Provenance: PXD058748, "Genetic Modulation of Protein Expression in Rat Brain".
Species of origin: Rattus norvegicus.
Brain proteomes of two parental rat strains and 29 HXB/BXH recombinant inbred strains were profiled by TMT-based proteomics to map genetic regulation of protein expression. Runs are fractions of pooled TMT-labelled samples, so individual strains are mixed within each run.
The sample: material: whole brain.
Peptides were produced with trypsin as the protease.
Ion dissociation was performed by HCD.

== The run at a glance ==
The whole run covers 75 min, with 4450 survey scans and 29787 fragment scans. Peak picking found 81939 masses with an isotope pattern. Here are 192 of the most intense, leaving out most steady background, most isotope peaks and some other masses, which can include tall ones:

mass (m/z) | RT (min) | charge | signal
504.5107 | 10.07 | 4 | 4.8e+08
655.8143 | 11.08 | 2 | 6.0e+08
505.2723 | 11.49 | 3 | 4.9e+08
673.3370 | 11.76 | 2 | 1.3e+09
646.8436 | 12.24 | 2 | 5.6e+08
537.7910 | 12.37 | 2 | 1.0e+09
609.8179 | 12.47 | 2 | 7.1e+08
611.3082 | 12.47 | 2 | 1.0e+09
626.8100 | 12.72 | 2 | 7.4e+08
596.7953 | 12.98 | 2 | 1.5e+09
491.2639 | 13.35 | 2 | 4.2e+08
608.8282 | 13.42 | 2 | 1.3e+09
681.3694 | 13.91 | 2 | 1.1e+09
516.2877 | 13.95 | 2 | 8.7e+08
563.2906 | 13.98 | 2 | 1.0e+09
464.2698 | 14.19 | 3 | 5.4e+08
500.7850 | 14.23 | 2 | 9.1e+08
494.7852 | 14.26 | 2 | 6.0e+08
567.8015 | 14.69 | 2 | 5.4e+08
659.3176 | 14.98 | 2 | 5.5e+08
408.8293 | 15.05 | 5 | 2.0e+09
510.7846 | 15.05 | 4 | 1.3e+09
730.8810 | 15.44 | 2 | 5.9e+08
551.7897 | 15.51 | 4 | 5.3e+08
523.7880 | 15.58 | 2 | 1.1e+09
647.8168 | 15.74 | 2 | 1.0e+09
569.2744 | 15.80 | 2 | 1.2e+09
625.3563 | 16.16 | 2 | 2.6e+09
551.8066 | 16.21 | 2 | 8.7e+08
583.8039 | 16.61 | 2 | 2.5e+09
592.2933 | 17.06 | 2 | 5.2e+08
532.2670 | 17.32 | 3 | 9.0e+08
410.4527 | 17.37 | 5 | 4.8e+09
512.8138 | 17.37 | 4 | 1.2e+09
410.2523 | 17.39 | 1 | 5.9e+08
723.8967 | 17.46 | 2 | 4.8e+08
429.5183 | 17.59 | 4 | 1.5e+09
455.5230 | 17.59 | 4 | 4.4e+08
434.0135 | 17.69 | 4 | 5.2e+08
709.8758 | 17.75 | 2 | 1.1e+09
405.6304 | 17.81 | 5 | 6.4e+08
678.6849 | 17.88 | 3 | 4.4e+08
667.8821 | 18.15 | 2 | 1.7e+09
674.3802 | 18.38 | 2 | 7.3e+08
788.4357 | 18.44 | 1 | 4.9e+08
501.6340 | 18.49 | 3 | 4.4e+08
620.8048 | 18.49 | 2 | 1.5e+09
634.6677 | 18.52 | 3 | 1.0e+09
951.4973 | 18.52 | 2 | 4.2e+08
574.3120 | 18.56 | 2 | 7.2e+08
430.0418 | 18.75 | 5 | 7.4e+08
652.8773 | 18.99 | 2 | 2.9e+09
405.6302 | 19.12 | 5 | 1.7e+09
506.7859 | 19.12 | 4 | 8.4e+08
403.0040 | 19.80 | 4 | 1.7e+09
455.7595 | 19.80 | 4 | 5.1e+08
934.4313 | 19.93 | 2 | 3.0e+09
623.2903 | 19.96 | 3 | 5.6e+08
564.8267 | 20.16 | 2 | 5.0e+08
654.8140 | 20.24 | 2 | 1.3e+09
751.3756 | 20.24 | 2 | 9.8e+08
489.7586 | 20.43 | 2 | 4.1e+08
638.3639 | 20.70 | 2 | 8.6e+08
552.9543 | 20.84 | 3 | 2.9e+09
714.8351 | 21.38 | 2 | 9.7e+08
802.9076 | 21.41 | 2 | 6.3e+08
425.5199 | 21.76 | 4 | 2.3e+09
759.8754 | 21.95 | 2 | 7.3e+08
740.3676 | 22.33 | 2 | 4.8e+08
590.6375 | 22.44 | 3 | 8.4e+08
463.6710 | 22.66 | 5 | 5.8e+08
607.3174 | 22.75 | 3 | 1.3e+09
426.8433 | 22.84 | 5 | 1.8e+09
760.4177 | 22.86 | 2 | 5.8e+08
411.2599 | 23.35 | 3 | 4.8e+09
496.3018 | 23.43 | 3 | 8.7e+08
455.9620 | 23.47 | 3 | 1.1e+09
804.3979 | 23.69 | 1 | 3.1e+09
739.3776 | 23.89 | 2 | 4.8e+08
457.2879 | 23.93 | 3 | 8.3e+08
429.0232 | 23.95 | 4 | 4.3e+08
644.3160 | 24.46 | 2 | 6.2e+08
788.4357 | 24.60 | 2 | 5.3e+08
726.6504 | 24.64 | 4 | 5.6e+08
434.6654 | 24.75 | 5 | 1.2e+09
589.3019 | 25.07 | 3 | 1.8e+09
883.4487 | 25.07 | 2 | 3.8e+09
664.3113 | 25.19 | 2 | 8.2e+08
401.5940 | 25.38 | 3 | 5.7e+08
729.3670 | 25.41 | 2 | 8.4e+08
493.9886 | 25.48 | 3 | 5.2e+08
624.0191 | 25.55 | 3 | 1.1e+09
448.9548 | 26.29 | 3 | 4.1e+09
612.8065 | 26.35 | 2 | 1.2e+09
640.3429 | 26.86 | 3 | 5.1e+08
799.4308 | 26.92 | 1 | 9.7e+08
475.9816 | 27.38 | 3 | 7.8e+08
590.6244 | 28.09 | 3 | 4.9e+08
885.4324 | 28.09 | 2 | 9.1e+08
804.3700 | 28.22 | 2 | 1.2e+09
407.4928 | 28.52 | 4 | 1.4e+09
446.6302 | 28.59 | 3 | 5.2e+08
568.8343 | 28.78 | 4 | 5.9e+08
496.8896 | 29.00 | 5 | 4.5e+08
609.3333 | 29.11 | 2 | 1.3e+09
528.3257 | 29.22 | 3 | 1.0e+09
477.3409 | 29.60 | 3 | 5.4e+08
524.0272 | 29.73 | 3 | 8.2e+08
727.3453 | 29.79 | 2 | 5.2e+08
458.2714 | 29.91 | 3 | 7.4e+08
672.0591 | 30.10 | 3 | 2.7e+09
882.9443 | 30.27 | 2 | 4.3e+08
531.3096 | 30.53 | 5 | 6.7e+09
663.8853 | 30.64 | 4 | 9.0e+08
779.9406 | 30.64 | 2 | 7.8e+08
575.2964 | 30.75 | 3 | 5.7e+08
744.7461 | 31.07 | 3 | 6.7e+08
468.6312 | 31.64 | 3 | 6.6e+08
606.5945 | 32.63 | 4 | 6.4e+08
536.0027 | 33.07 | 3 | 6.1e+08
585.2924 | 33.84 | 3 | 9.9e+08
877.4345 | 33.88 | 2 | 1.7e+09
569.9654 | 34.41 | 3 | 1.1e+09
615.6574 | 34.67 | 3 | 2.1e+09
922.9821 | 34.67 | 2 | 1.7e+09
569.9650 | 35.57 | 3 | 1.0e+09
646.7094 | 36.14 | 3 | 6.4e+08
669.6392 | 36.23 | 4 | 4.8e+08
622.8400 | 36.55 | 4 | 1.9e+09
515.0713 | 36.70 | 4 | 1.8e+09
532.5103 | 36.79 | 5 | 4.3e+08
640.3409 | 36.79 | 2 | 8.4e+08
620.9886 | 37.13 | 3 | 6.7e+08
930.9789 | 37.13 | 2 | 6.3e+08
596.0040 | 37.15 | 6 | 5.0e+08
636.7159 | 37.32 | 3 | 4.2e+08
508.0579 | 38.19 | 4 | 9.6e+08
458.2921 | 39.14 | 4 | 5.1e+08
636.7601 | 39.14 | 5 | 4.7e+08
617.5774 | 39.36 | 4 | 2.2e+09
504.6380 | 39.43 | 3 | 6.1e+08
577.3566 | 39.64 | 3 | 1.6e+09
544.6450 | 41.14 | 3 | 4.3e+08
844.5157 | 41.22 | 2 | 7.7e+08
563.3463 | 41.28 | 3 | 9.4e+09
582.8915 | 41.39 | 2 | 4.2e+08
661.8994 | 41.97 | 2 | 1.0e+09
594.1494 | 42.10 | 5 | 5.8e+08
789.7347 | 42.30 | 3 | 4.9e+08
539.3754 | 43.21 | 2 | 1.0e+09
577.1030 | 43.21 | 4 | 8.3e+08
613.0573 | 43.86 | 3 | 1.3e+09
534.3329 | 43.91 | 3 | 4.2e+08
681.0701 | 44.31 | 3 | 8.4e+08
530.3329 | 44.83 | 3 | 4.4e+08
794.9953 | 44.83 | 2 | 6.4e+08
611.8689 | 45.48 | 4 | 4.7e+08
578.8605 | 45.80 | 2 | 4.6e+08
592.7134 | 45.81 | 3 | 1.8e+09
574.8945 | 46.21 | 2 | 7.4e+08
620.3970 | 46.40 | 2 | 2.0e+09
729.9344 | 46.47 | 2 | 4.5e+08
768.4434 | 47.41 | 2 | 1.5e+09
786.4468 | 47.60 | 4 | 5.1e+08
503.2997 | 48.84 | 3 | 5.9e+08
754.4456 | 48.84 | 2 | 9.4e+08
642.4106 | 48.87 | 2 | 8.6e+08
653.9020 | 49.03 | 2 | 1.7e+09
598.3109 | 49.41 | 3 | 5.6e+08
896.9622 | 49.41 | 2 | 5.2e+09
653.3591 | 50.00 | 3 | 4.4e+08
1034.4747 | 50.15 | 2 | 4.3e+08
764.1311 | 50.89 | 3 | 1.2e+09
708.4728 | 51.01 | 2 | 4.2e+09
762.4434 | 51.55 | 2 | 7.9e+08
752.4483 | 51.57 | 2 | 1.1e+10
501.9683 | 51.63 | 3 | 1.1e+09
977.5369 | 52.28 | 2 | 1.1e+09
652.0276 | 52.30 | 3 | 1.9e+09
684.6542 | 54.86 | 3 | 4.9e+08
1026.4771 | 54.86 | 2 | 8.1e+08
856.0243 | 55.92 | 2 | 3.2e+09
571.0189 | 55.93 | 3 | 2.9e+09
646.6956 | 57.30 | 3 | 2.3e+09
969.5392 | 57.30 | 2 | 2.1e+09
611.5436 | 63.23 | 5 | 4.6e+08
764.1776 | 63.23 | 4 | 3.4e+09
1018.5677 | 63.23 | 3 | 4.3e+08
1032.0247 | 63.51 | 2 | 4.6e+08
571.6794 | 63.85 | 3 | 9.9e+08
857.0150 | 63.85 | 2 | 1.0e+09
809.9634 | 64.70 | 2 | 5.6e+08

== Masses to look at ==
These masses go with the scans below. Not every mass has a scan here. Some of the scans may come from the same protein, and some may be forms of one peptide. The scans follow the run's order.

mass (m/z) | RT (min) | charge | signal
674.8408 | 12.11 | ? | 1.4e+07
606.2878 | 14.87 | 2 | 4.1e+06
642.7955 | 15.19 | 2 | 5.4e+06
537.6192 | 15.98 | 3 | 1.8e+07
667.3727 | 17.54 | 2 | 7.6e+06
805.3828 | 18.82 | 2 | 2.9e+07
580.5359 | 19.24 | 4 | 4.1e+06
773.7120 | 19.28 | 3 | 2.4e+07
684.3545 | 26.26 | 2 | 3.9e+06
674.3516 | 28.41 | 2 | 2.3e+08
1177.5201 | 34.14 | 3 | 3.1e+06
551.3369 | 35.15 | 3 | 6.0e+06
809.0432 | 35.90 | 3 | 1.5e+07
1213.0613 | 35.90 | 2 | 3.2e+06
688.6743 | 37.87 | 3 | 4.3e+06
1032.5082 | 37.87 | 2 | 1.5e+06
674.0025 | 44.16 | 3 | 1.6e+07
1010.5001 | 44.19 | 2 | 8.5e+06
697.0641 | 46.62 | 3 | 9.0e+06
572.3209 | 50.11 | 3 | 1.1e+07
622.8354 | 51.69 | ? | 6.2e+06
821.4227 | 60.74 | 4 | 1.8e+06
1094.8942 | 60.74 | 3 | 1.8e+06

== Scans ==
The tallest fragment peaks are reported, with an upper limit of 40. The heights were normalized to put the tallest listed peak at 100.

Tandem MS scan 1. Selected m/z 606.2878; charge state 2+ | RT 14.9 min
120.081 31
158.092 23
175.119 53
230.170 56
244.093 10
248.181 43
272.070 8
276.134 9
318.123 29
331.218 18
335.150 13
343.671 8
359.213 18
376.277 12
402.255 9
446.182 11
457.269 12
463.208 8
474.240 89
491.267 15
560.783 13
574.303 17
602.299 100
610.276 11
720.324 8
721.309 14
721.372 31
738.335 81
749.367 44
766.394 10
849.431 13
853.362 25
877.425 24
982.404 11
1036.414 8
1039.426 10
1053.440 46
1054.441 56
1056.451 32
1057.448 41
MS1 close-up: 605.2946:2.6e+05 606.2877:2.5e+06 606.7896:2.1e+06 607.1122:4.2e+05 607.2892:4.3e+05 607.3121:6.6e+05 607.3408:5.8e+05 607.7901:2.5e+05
Fragment matches: 175.119 [y1], 335.150 [y2], 463.208 [y3], 610.276 [y4], 738.335 [y5], 853.362 [y6], 359.213 [b1], 474.240 [b2], 602.299 [b3], 749.367 [b4], 877.425 [b5], 158.092 [y1-NH3], 318.123 [y2-NH3], 446.182 [y3-NH3], 721.309 [y5-NH3], 331.218 [a1], 574.303 [a3], 721.372 [a4], 849.431 [a5], 244.093 [int(DQ)], 276.134 [int(QF)], 120.081 [F immonium], 230.170 [cleaved tag]
Interpretation: [TMT6plex]-EDQFQC[Carbamidomethyl]R, 0.99
From: LDL receptor related protein 1B (Lrp1b, F1M443)

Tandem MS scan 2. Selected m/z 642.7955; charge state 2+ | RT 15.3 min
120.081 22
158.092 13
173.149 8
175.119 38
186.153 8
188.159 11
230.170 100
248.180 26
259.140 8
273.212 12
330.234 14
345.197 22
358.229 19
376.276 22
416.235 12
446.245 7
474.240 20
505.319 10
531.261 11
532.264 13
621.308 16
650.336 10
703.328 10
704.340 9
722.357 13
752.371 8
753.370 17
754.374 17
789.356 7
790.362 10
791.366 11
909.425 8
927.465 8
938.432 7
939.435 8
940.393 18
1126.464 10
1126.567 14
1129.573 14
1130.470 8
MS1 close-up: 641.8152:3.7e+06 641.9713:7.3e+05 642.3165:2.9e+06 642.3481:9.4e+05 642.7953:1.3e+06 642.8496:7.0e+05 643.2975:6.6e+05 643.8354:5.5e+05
Fragment matches: 175.119 [y1], 940.393 [y7], 345.197 [b1], 474.240 [b2], 621.308 [b3], 722.357 [b4], 158.092 [y1-NH3], 704.340 [b4-H2O], 446.245 [a2], 120.081 [F immonium], 230.170 [cleaved tag]
Interpretation: [TMT6plex]-DEFTC[Carbamidomethyl]NNR, 0.99
From: LDL receptor related protein 1B (Lrp1b, F1M443)

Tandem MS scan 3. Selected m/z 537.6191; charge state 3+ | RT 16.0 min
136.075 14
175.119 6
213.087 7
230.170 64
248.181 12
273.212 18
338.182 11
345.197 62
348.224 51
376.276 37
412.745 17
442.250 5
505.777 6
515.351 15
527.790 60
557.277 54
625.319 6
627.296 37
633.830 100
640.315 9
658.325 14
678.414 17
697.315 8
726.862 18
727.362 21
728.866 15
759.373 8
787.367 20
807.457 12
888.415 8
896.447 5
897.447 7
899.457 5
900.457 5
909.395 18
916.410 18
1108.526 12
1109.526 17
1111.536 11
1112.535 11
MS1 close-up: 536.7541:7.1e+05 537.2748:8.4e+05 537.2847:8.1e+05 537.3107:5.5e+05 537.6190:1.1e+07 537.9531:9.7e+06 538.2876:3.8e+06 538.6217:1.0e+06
Fragment matches: 376.276 [y1], 348.224 [y3^2+], 412.745 [y4^2+], 527.790 [y6^2+], 633.830 [y8^2+], 345.197 [b1], 442.250 [b2], 557.277 [b3], 658.325 [b4], 787.367 [b5], 916.410 [b6], 515.351 [y2-NH3], 678.414 [y3-NH3], 807.457 [y4-NH3], 625.319 [y8-NH3^2+], 640.315 [b4-H2O], 759.373 [a5], 888.415 [a6], 213.087 [int(PD)], 136.075 [Y immonium], 230.170 [cleaved tag]
Interpretation: [TMT6plex]-DPDTEEYRK[TMT6plex], 0.99
From: Nucleoprotein TPR (Tpr, F1MA98)

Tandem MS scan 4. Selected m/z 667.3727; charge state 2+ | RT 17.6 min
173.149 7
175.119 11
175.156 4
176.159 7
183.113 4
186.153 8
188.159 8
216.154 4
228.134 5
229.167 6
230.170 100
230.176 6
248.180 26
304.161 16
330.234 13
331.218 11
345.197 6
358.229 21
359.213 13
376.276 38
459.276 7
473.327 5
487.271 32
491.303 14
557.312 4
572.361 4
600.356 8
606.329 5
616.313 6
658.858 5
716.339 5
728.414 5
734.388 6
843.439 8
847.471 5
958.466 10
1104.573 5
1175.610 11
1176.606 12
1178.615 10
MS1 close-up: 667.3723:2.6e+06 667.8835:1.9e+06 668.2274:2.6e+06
Fragment matches: 376.276 [y1], 491.303 [y2], 606.329 [y3], 734.388 [y4], 847.471 [y5], 358.229 [b1], 487.271 [b2], 600.356 [b3], 728.414 [b4], 843.439 [b5], 958.466 [b6], 330.234 [a1], 459.276 [a2], 572.361 [a3], 658.858 [precursor-NH3^2+], 230.170 [cleaved tag]
Interpretation: [TMT6plex]-QELQDDK[TMT6plex], 0.99
From: Nucleoprotein TPR (Tpr, F1MA98)

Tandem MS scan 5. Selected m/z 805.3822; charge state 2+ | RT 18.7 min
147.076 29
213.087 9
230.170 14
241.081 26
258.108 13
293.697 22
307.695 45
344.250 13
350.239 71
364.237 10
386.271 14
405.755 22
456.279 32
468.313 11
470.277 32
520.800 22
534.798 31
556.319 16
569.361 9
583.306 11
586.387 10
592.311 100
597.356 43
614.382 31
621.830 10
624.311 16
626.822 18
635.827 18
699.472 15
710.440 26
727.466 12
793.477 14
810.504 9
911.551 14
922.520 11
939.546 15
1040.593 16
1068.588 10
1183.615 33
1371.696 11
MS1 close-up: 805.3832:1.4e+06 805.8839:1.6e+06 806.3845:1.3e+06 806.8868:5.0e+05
Fragment matches: 147.076 [y1], 386.271 [b1], 614.382 [b3], 727.466 [b4], 624.311 [b8^2+], 258.108 [y2-H2O], 468.313 [b2-NH3], 597.356 [b3-NH3], 710.440 [b4-NH3], 810.504 [b5-CH4SO], 939.546 [b6-CH4SO], 1068.588 [b7-CH4SO], 1183.615 [b8-CH4SO], 586.387 [a3], 699.472 [a4], 230.170 [cleaved tag]
Interpretation: [TMT6plex]-RVEIM[Oxidation]EEDSEQ, 0.99
From: Ubiquitin carboxyl-terminal hydrolase (Usp14, Q5U2N2)

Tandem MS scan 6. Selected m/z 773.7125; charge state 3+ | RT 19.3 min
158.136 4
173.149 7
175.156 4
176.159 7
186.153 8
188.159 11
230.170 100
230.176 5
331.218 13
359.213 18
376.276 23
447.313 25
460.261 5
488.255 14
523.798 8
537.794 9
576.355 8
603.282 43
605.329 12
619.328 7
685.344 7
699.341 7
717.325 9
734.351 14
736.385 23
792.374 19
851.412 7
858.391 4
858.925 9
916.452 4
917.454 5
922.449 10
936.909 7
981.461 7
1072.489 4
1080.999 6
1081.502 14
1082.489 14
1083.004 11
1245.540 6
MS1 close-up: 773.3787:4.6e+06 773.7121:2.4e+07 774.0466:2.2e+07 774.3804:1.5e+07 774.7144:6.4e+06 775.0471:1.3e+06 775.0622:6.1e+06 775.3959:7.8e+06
Fragment matches: 376.276 [y1], 447.313 [y2], 576.355 [y3], 736.385 [y4], 851.412 [y5], 922.449 [y6], 1082.489 [y7], 1245.540 [y8], 858.925 [y10^2+], 359.213 [b1], 488.255 [b2], 603.282 [b3], 717.325 [b4], 537.794 [b5^2+], 619.328 [b6^2+], 699.341 [b7^2+], 792.374 [b9^2+], 936.909 [b11^2+], 331.218 [a1], 460.261 [a2], 230.170 [cleaved tag]
Interpretation: [TMT6plex]-EEDNK[TMT6plex]YC[Carbamidomethyl]ADC[Carbamidomethyl]EAK[TMT6plex], 0.99
From: Small ArfGAP 1 (Smap1, A0ABK0L9X6)

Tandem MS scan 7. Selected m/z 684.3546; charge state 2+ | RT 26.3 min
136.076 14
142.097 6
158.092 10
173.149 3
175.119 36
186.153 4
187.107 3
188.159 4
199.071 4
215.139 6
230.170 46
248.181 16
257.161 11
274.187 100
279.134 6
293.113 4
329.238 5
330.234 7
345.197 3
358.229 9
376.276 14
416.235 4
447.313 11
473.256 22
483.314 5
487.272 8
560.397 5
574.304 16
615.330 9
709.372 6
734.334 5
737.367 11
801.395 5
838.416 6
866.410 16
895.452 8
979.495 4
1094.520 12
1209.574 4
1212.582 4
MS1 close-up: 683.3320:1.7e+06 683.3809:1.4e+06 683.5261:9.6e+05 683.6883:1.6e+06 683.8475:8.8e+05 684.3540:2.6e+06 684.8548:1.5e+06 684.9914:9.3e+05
Fragment matches: 175.119 [y1], 274.187 [y2], 895.452 [y7], 358.229 [b1], 473.256 [b2], 574.304 [b3], 737.367 [b4], 866.410 [b5], 979.495 [b6], 1094.520 [b7], 158.092 [y1-NH3], 257.161 [y2-NH3], 330.234 [a1], 709.372 [a4], 838.416 [a5], 293.113 [int(YE)], 136.076 [Y immonium], 230.170 [cleaved tag]
Interpretation: [TMT6plex]-QDTYELDVR, 0.99
From: Protocadherin-8 (Pcdh8, D3ZE55)

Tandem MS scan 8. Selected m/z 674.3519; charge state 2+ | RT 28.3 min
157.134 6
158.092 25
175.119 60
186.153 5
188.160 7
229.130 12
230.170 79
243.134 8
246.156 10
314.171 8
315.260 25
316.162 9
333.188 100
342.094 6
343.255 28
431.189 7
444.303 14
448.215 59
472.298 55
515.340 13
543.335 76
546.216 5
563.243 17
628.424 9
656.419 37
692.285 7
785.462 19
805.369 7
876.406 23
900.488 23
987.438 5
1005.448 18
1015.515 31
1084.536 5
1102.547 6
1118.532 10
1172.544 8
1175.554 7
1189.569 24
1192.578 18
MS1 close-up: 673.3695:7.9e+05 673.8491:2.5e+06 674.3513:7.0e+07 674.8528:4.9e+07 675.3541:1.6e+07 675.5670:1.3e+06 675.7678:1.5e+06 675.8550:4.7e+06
Fragment matches: 175.119 [y1], 246.156 [y2], 333.188 [y3], 448.215 [y4], 563.243 [y5], 692.285 [y6], 805.369 [y7], 876.406 [y8], 1005.448 [y9], 343.255 [b1], 472.298 [b2], 543.335 [b3], 656.419 [b4], 785.462 [b5], 900.488 [b6], 1015.515 [b7], 1102.547 [b8], 158.092 [y1-NH3], 229.130 [y2-NH3], 316.162 [y3-NH3], 431.189 [y4-NH3], 546.216 [y5-NH3], 987.438 [y9-H2O], 1084.536 [b8-H2O], 315.260 [a1], 444.303 [a2], 515.340 [a3], 628.424 [a4], 243.134 [int(IE)], 314.171 [int(EAI)], 230.170 [cleaved tag]
Interpretation: [TMT6plex]-LEAIEDDSAR, 0.99
From: Ubiquitin carboxyl-terminal hydrolase (Usp14, Q5U2N2)

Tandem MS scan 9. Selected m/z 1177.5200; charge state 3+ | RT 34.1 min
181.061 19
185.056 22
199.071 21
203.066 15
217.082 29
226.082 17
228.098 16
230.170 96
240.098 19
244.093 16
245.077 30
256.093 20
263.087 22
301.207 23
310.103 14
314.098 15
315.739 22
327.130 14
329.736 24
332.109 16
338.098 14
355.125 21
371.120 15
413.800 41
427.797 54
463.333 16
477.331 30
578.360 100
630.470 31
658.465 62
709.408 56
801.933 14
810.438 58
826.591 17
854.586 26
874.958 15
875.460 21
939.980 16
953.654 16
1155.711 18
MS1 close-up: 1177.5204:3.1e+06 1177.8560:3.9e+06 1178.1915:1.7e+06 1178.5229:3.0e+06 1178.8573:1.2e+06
Fragment matches: 263.087 [y2], 301.207 [b1], 658.465 [b2], 329.736 [b2^2+], 854.586 [b4], 427.797 [b4^2+], 953.654 [b5], 477.331 [b5^2+], 1155.711 [b7], 578.360 [b7^2+], 709.408 [b9^2+], 810.438 [b11^2+], 874.958 [b12^2+], 245.077 [y2-H2O], 630.470 [a2], 826.591 [a4], 185.056 [int(SD-H2O)], 199.071 [int(SE-H2O)], 203.066 [int(SD)], 217.082 [int(SE)], 244.093 [int(QD)], 314.098 [int(SDE-H2O)], 332.109 [int(SDE)], 230.170 [cleaved tag], 875.460 [b12^2+ M+1]
Interpretation: [TMT6plex]-AK[TMT6plex]PVVSDFDSDEEQDENEQSEASGTDDE, 0.90
From: SWI/SNF-related matrix-associated actin-dependent regulator of chromatin a2 (Smarca2, Q6DUH4)

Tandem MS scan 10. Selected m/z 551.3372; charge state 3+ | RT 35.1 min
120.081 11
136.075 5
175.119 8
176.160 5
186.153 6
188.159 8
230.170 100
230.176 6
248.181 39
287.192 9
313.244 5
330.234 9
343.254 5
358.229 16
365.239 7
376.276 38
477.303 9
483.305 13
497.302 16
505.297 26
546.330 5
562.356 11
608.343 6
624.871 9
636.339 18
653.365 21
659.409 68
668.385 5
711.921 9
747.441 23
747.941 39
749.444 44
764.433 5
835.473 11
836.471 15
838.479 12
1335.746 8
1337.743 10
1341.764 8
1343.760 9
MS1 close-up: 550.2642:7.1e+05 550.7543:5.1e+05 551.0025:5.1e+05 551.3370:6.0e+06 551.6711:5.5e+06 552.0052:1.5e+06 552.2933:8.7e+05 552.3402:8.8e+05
Fragment matches: 376.276 [y1], 562.356 [y2], 659.409 [y3], 287.192 [b1], 358.229 [b2], 505.297 [b3], 636.339 [b4], 497.302 [b5^2+], 330.234 [a2], 477.303 [a3], 608.343 [a4], 120.081 [F immonium], 230.170 [cleaved tag]
Interpretation: [TMT6plex]-GAFMK[TMT6plex]PWK[TMT6plex], 0.99
From: SET binding factor 1 (Sbf1, M0RAP5)

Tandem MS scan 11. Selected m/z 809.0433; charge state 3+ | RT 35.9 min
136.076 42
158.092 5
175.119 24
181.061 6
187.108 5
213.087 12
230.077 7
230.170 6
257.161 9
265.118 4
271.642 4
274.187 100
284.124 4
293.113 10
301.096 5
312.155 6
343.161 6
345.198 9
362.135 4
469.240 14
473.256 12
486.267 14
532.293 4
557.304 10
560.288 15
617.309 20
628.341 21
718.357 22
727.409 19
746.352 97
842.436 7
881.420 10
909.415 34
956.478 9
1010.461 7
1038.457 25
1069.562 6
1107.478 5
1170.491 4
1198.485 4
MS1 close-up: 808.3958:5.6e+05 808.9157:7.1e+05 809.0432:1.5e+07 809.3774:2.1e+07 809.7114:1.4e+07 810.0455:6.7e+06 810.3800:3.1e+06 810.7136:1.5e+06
Fragment matches: 175.119 [y1], 274.187 [y2], 486.267 [y4], 557.304 [y5], 628.341 [y6], 727.409 [y7], 842.436 [y8], 956.478 [y9], 1069.562 [y10], 345.198 [b1], 473.256 [b2], 560.288 [b3], 617.309 [b4], 746.352 [b5], 909.415 [b6], 1038.457 [b7], 1198.485 [b8], 158.092 [y1-NH3], 257.161 [y2-NH3], 469.240 [y4-NH3], 532.293 [a3], 718.357 [a5], 881.420 [a6], 1010.461 [a7], 1170.491 [a8], 213.087 [int(PD)], 230.077 [int(ND)], 265.118 [int(EY-CO)], 284.124 [int(APD)], 293.113 [int(EY)], 312.155 [int(PDV)], 343.161 [int(LND)], 136.076 [Y immonium], 230.170 [cleaved tag]
Interpretation: [TMT6plex]-DQSGEYEC[Carbamidomethyl]SALNDVAAPDVR, 0.99
From: Opioid-binding protein/cell adhesion molecule (Opcml, P32736)

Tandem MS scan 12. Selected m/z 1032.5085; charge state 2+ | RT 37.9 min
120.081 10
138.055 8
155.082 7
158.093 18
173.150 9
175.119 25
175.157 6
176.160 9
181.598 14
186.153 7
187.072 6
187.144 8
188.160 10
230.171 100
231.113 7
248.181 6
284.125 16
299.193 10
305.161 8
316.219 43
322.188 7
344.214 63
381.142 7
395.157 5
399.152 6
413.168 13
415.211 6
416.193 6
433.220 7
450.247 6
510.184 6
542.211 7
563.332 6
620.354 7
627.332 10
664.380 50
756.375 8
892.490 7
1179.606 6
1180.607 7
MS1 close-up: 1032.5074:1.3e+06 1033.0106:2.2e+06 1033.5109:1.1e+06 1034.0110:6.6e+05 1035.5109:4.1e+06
Fragment matches: 175.119 [y1], 322.188 [y2], 450.247 [y3], 563.332 [y4], 664.380 [y5], 892.490 [y7], 1179.606 [y10], 344.214 [b1], 627.332 [b4], 756.375 [b5], 158.093 [y1-NH3], 305.161 [y2-NH3], 433.220 [y3-NH3], 316.219 [a1], 155.082 [int(PG)], 187.072 [int(GE)], 284.125 [int(PGE)], 413.168 [int(PGEE)], 542.211 [int(PGEEE)], 120.081 [F immonium], 230.171 [cleaved tag], 1180.607 [y10 M+1]
Interpretation: [TMT6plex]-NPGEEEGTEIDTLQFR, 0.99
From: DNA-directed RNA polymerases I and III subunit RPAC1 (Polr1c, A6JIS7)

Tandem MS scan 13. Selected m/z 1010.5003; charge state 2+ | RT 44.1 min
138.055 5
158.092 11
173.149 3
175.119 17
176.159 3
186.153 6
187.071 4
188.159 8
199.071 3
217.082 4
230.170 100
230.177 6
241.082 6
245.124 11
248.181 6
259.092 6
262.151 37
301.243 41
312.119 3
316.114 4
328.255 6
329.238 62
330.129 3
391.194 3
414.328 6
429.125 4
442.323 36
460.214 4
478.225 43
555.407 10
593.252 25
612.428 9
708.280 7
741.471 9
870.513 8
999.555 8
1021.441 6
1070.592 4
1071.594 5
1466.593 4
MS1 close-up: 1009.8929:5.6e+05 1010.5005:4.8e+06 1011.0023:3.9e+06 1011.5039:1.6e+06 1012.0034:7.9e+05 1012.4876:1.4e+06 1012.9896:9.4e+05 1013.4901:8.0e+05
Fragment matches: 175.119 [y1], 262.151 [y2], 391.194 [y3], 478.225 [y4], 593.252 [y5], 708.280 [y6], 1021.441 [y9], 329.238 [b1], 442.323 [b2], 555.407 [b3], 612.428 [b4], 741.471 [b5], 870.513 [b6], 999.555 [b7], 1070.592 [b8], 158.092 [y1-NH3], 245.124 [y2-NH3], 460.214 [y4-H2O], 301.243 [a1], 414.328 [a2], 187.071 [int(GE)], 199.071 [int(SE-H2O)], 217.082 [int(SE)], 241.082 [int(EE-H2O)], 259.092 [int(EE)], 312.119 [int(EEA-H2O)], 316.114 [int(GEE)], 330.129 [int(EEA)], 230.170 [cleaved tag], 1071.594 [b8 M+1]
Interpretation: [TMT6plex]-VLLGEEEALEDDSESR, 0.99
From: Huntingtin (Htt, P51111)

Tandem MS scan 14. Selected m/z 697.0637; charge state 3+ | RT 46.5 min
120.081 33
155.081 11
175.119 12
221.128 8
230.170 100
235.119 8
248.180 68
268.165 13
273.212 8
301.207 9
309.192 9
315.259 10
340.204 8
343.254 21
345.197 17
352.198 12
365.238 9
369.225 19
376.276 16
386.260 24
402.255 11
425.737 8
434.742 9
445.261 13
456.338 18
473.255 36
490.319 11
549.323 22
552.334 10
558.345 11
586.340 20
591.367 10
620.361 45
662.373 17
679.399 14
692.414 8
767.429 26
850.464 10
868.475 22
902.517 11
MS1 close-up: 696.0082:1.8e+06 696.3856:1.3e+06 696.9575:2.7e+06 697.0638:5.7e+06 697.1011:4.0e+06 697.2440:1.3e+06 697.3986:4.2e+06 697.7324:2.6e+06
Fragment matches: 175.119 [y1], 369.225 [y3], 679.399 [y6], 340.204 [y6^2+], 301.207 [b1], 402.255 [b2], 549.323 [b3], 620.361 [b4], 767.429 [b5], 868.475 [b6], 352.198 [y3-NH3], 662.373 [y6-NH3], 850.464 [b6-H2O], 273.212 [a1], 120.081 [F immonium], 230.170 [cleaved tag]
Interpretation: [TMT6plex]-ATFAFTLGSALTPGRPPR, 0.99
From: SET binding factor 1 (Sbf1, M0RAP5)

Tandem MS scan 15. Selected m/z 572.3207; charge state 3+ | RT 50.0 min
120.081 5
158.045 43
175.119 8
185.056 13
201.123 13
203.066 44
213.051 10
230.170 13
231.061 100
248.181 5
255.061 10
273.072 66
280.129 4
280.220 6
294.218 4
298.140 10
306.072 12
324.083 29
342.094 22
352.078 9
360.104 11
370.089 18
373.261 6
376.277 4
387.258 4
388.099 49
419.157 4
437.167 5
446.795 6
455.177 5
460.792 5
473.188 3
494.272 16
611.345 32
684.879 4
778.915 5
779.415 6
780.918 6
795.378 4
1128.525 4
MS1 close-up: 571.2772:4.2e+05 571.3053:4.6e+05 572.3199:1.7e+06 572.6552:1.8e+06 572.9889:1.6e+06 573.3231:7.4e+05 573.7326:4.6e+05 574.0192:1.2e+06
Fragment matches: 175.119 [y1], 494.272 [y4], 795.378 [y6], 1128.525 [y8], 294.218 [b1^2+], 387.258 [b2^2+], 460.792 [b3^2+], 611.345 [b5^2+], 684.879 [b6^2+], 120.081 [F immonium], 230.170 [cleaved tag]
Interpretation: [TMT6plex]-K[TMT6plex]WFWDFATR, 0.90
From: Hemopexin (Hpx, P20059)

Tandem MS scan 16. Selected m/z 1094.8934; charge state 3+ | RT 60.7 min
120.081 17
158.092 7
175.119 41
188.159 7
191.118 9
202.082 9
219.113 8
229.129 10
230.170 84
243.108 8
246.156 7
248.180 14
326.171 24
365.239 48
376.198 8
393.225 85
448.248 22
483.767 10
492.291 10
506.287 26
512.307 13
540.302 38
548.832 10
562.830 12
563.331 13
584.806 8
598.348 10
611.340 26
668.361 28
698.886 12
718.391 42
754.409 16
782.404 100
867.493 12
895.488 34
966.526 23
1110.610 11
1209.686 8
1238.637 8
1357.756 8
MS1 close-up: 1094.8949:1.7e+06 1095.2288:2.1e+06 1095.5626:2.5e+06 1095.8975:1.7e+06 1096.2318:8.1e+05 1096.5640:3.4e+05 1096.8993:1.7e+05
Fragment matches: 175.119 [y1], 540.302 [b2], 611.340 [b3], 668.361 [b4], 782.404 [b5], 895.488 [b6], 966.526 [b7], 1238.637 [b11], 158.092 [y1-NH3], 365.239 [a1], 512.307 [a2], 754.409 [a5], 867.493 [a6], 191.118 [int(FA-CO)], 202.082 [int(SGG)], 219.113 [int(FA)], 243.108 [int(AGN)], 326.171 [int(PLD)], 120.081 [F immonium], 230.170 [cleaved tag]
Interpretation: [TMT6plex]-YFAGNLASGGAAGATSLC[Carbamidomethyl]FVYPLDFARTR, 0.90
From: ADP/ATP translocase 1 (Slc25a4, Q05962) (or a close relative)

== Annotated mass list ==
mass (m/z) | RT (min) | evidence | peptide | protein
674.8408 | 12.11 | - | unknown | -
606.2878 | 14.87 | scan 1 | [TMT6plex]-EDQFQC[Carbamidomethyl]R | Lrp1b
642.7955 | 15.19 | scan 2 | [TMT6plex]-DEFTC[Carbamidomethyl]NNR | Lrp1b
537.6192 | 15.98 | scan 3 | [TMT6plex]-DPDTEEYRK[TMT6plex] | Tpr
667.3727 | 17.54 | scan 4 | [TMT6plex]-QELQDDK[TMT6plex] | Tpr
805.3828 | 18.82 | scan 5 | [TMT6plex]-RVEIM[Oxidation]EEDSEQ | Usp14
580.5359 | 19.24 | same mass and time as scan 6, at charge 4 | [TMT6plex]-EEDNK[TMT6plex]YC[Carbamidomethyl]ADC[Carbamidomethyl]EAK[TMT6plex] | Smap1
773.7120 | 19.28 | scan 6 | [TMT6plex]-EEDNK[TMT6plex]YC[Carbamidomethyl]ADC[Carbamidomethyl]EAK[TMT6plex] | Smap1
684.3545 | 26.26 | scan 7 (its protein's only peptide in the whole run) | [TMT6plex]-QDTYELDVR | Pcdh8 (rests on one peptide)
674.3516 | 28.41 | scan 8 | [TMT6plex]-LEAIEDDSAR | Usp14
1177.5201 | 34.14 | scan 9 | [TMT6plex]-AK[TMT6plex]PVVSDFDSDEEQDENEQSEASGTDDE | Smarca2
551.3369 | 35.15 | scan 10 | [TMT6plex]-GAFMK[TMT6plex]PWK[TMT6plex] | Sbf1
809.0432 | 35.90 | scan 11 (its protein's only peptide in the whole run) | [TMT6plex]-DQSGEYEC[Carbamidomethyl]SALNDVAAPDVR | Opcml (rests on one peptide)
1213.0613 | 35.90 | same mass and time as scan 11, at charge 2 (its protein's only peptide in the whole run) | [TMT6plex]-DQSGEYEC[Carbamidomethyl]SALNDVAAPDVR | Opcml (rests on one peptide)
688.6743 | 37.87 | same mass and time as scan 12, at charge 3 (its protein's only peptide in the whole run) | [TMT6plex]-NPGEEEGTEIDTLQFR | Polr1c (rests on one peptide)
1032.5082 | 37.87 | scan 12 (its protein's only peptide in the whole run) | [TMT6plex]-NPGEEEGTEIDTLQFR | Polr1c (rests on one peptide)
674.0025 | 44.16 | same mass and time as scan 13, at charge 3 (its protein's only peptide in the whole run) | [TMT6plex]-VLLGEEEALEDDSESR | Htt (rests on one peptide)
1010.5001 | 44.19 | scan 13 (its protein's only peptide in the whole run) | [TMT6plex]-VLLGEEEALEDDSESR | Htt (rests on one peptide)
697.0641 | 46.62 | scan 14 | [TMT6plex]-ATFAFTLGSALTPGRPPR | Sbf1
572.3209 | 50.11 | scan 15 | [TMT6plex]-K[TMT6plex]WFWDFATR | Hpx
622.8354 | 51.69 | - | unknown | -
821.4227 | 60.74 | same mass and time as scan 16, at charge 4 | [TMT6plex]-YFAGNLASGGAAGATSLC[Carbamidomethyl]FVYPLDFARTR | Slc25a4 (or a close relative)
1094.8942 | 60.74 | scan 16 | [TMT6plex]-YFAGNLASGGAAGATSLC[Carbamidomethyl]FVYPLDFARTR | Slc25a4 (or a close relative)

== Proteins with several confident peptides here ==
- Scans 1 and 2: 2 peptides of LDL receptor related protein 1B (Lrp1b, F1M443). These scans cover residues 3311-3317 and 3442-3449 of its 4243 residues.
- Scans 3 and 4: 2 peptides of Nucleoprotein TPR (Tpr, F1MA98). These scans cover residues 1016-1022 and 1348-1356 of its 2360 residues.
- Scans 5 and 8: 2 peptides of Ubiquitin carboxyl-terminal hydrolase (Usp14, Q5U2N2). These scans cover residues 215-224 and 483-493 of its 493 residues.
- Scans 10 and 14: 2 peptides of SET binding factor 1 (Sbf1, M0RAP5). These scans cover residues 1022-1039 and 1798-1805 of its 1893 residues.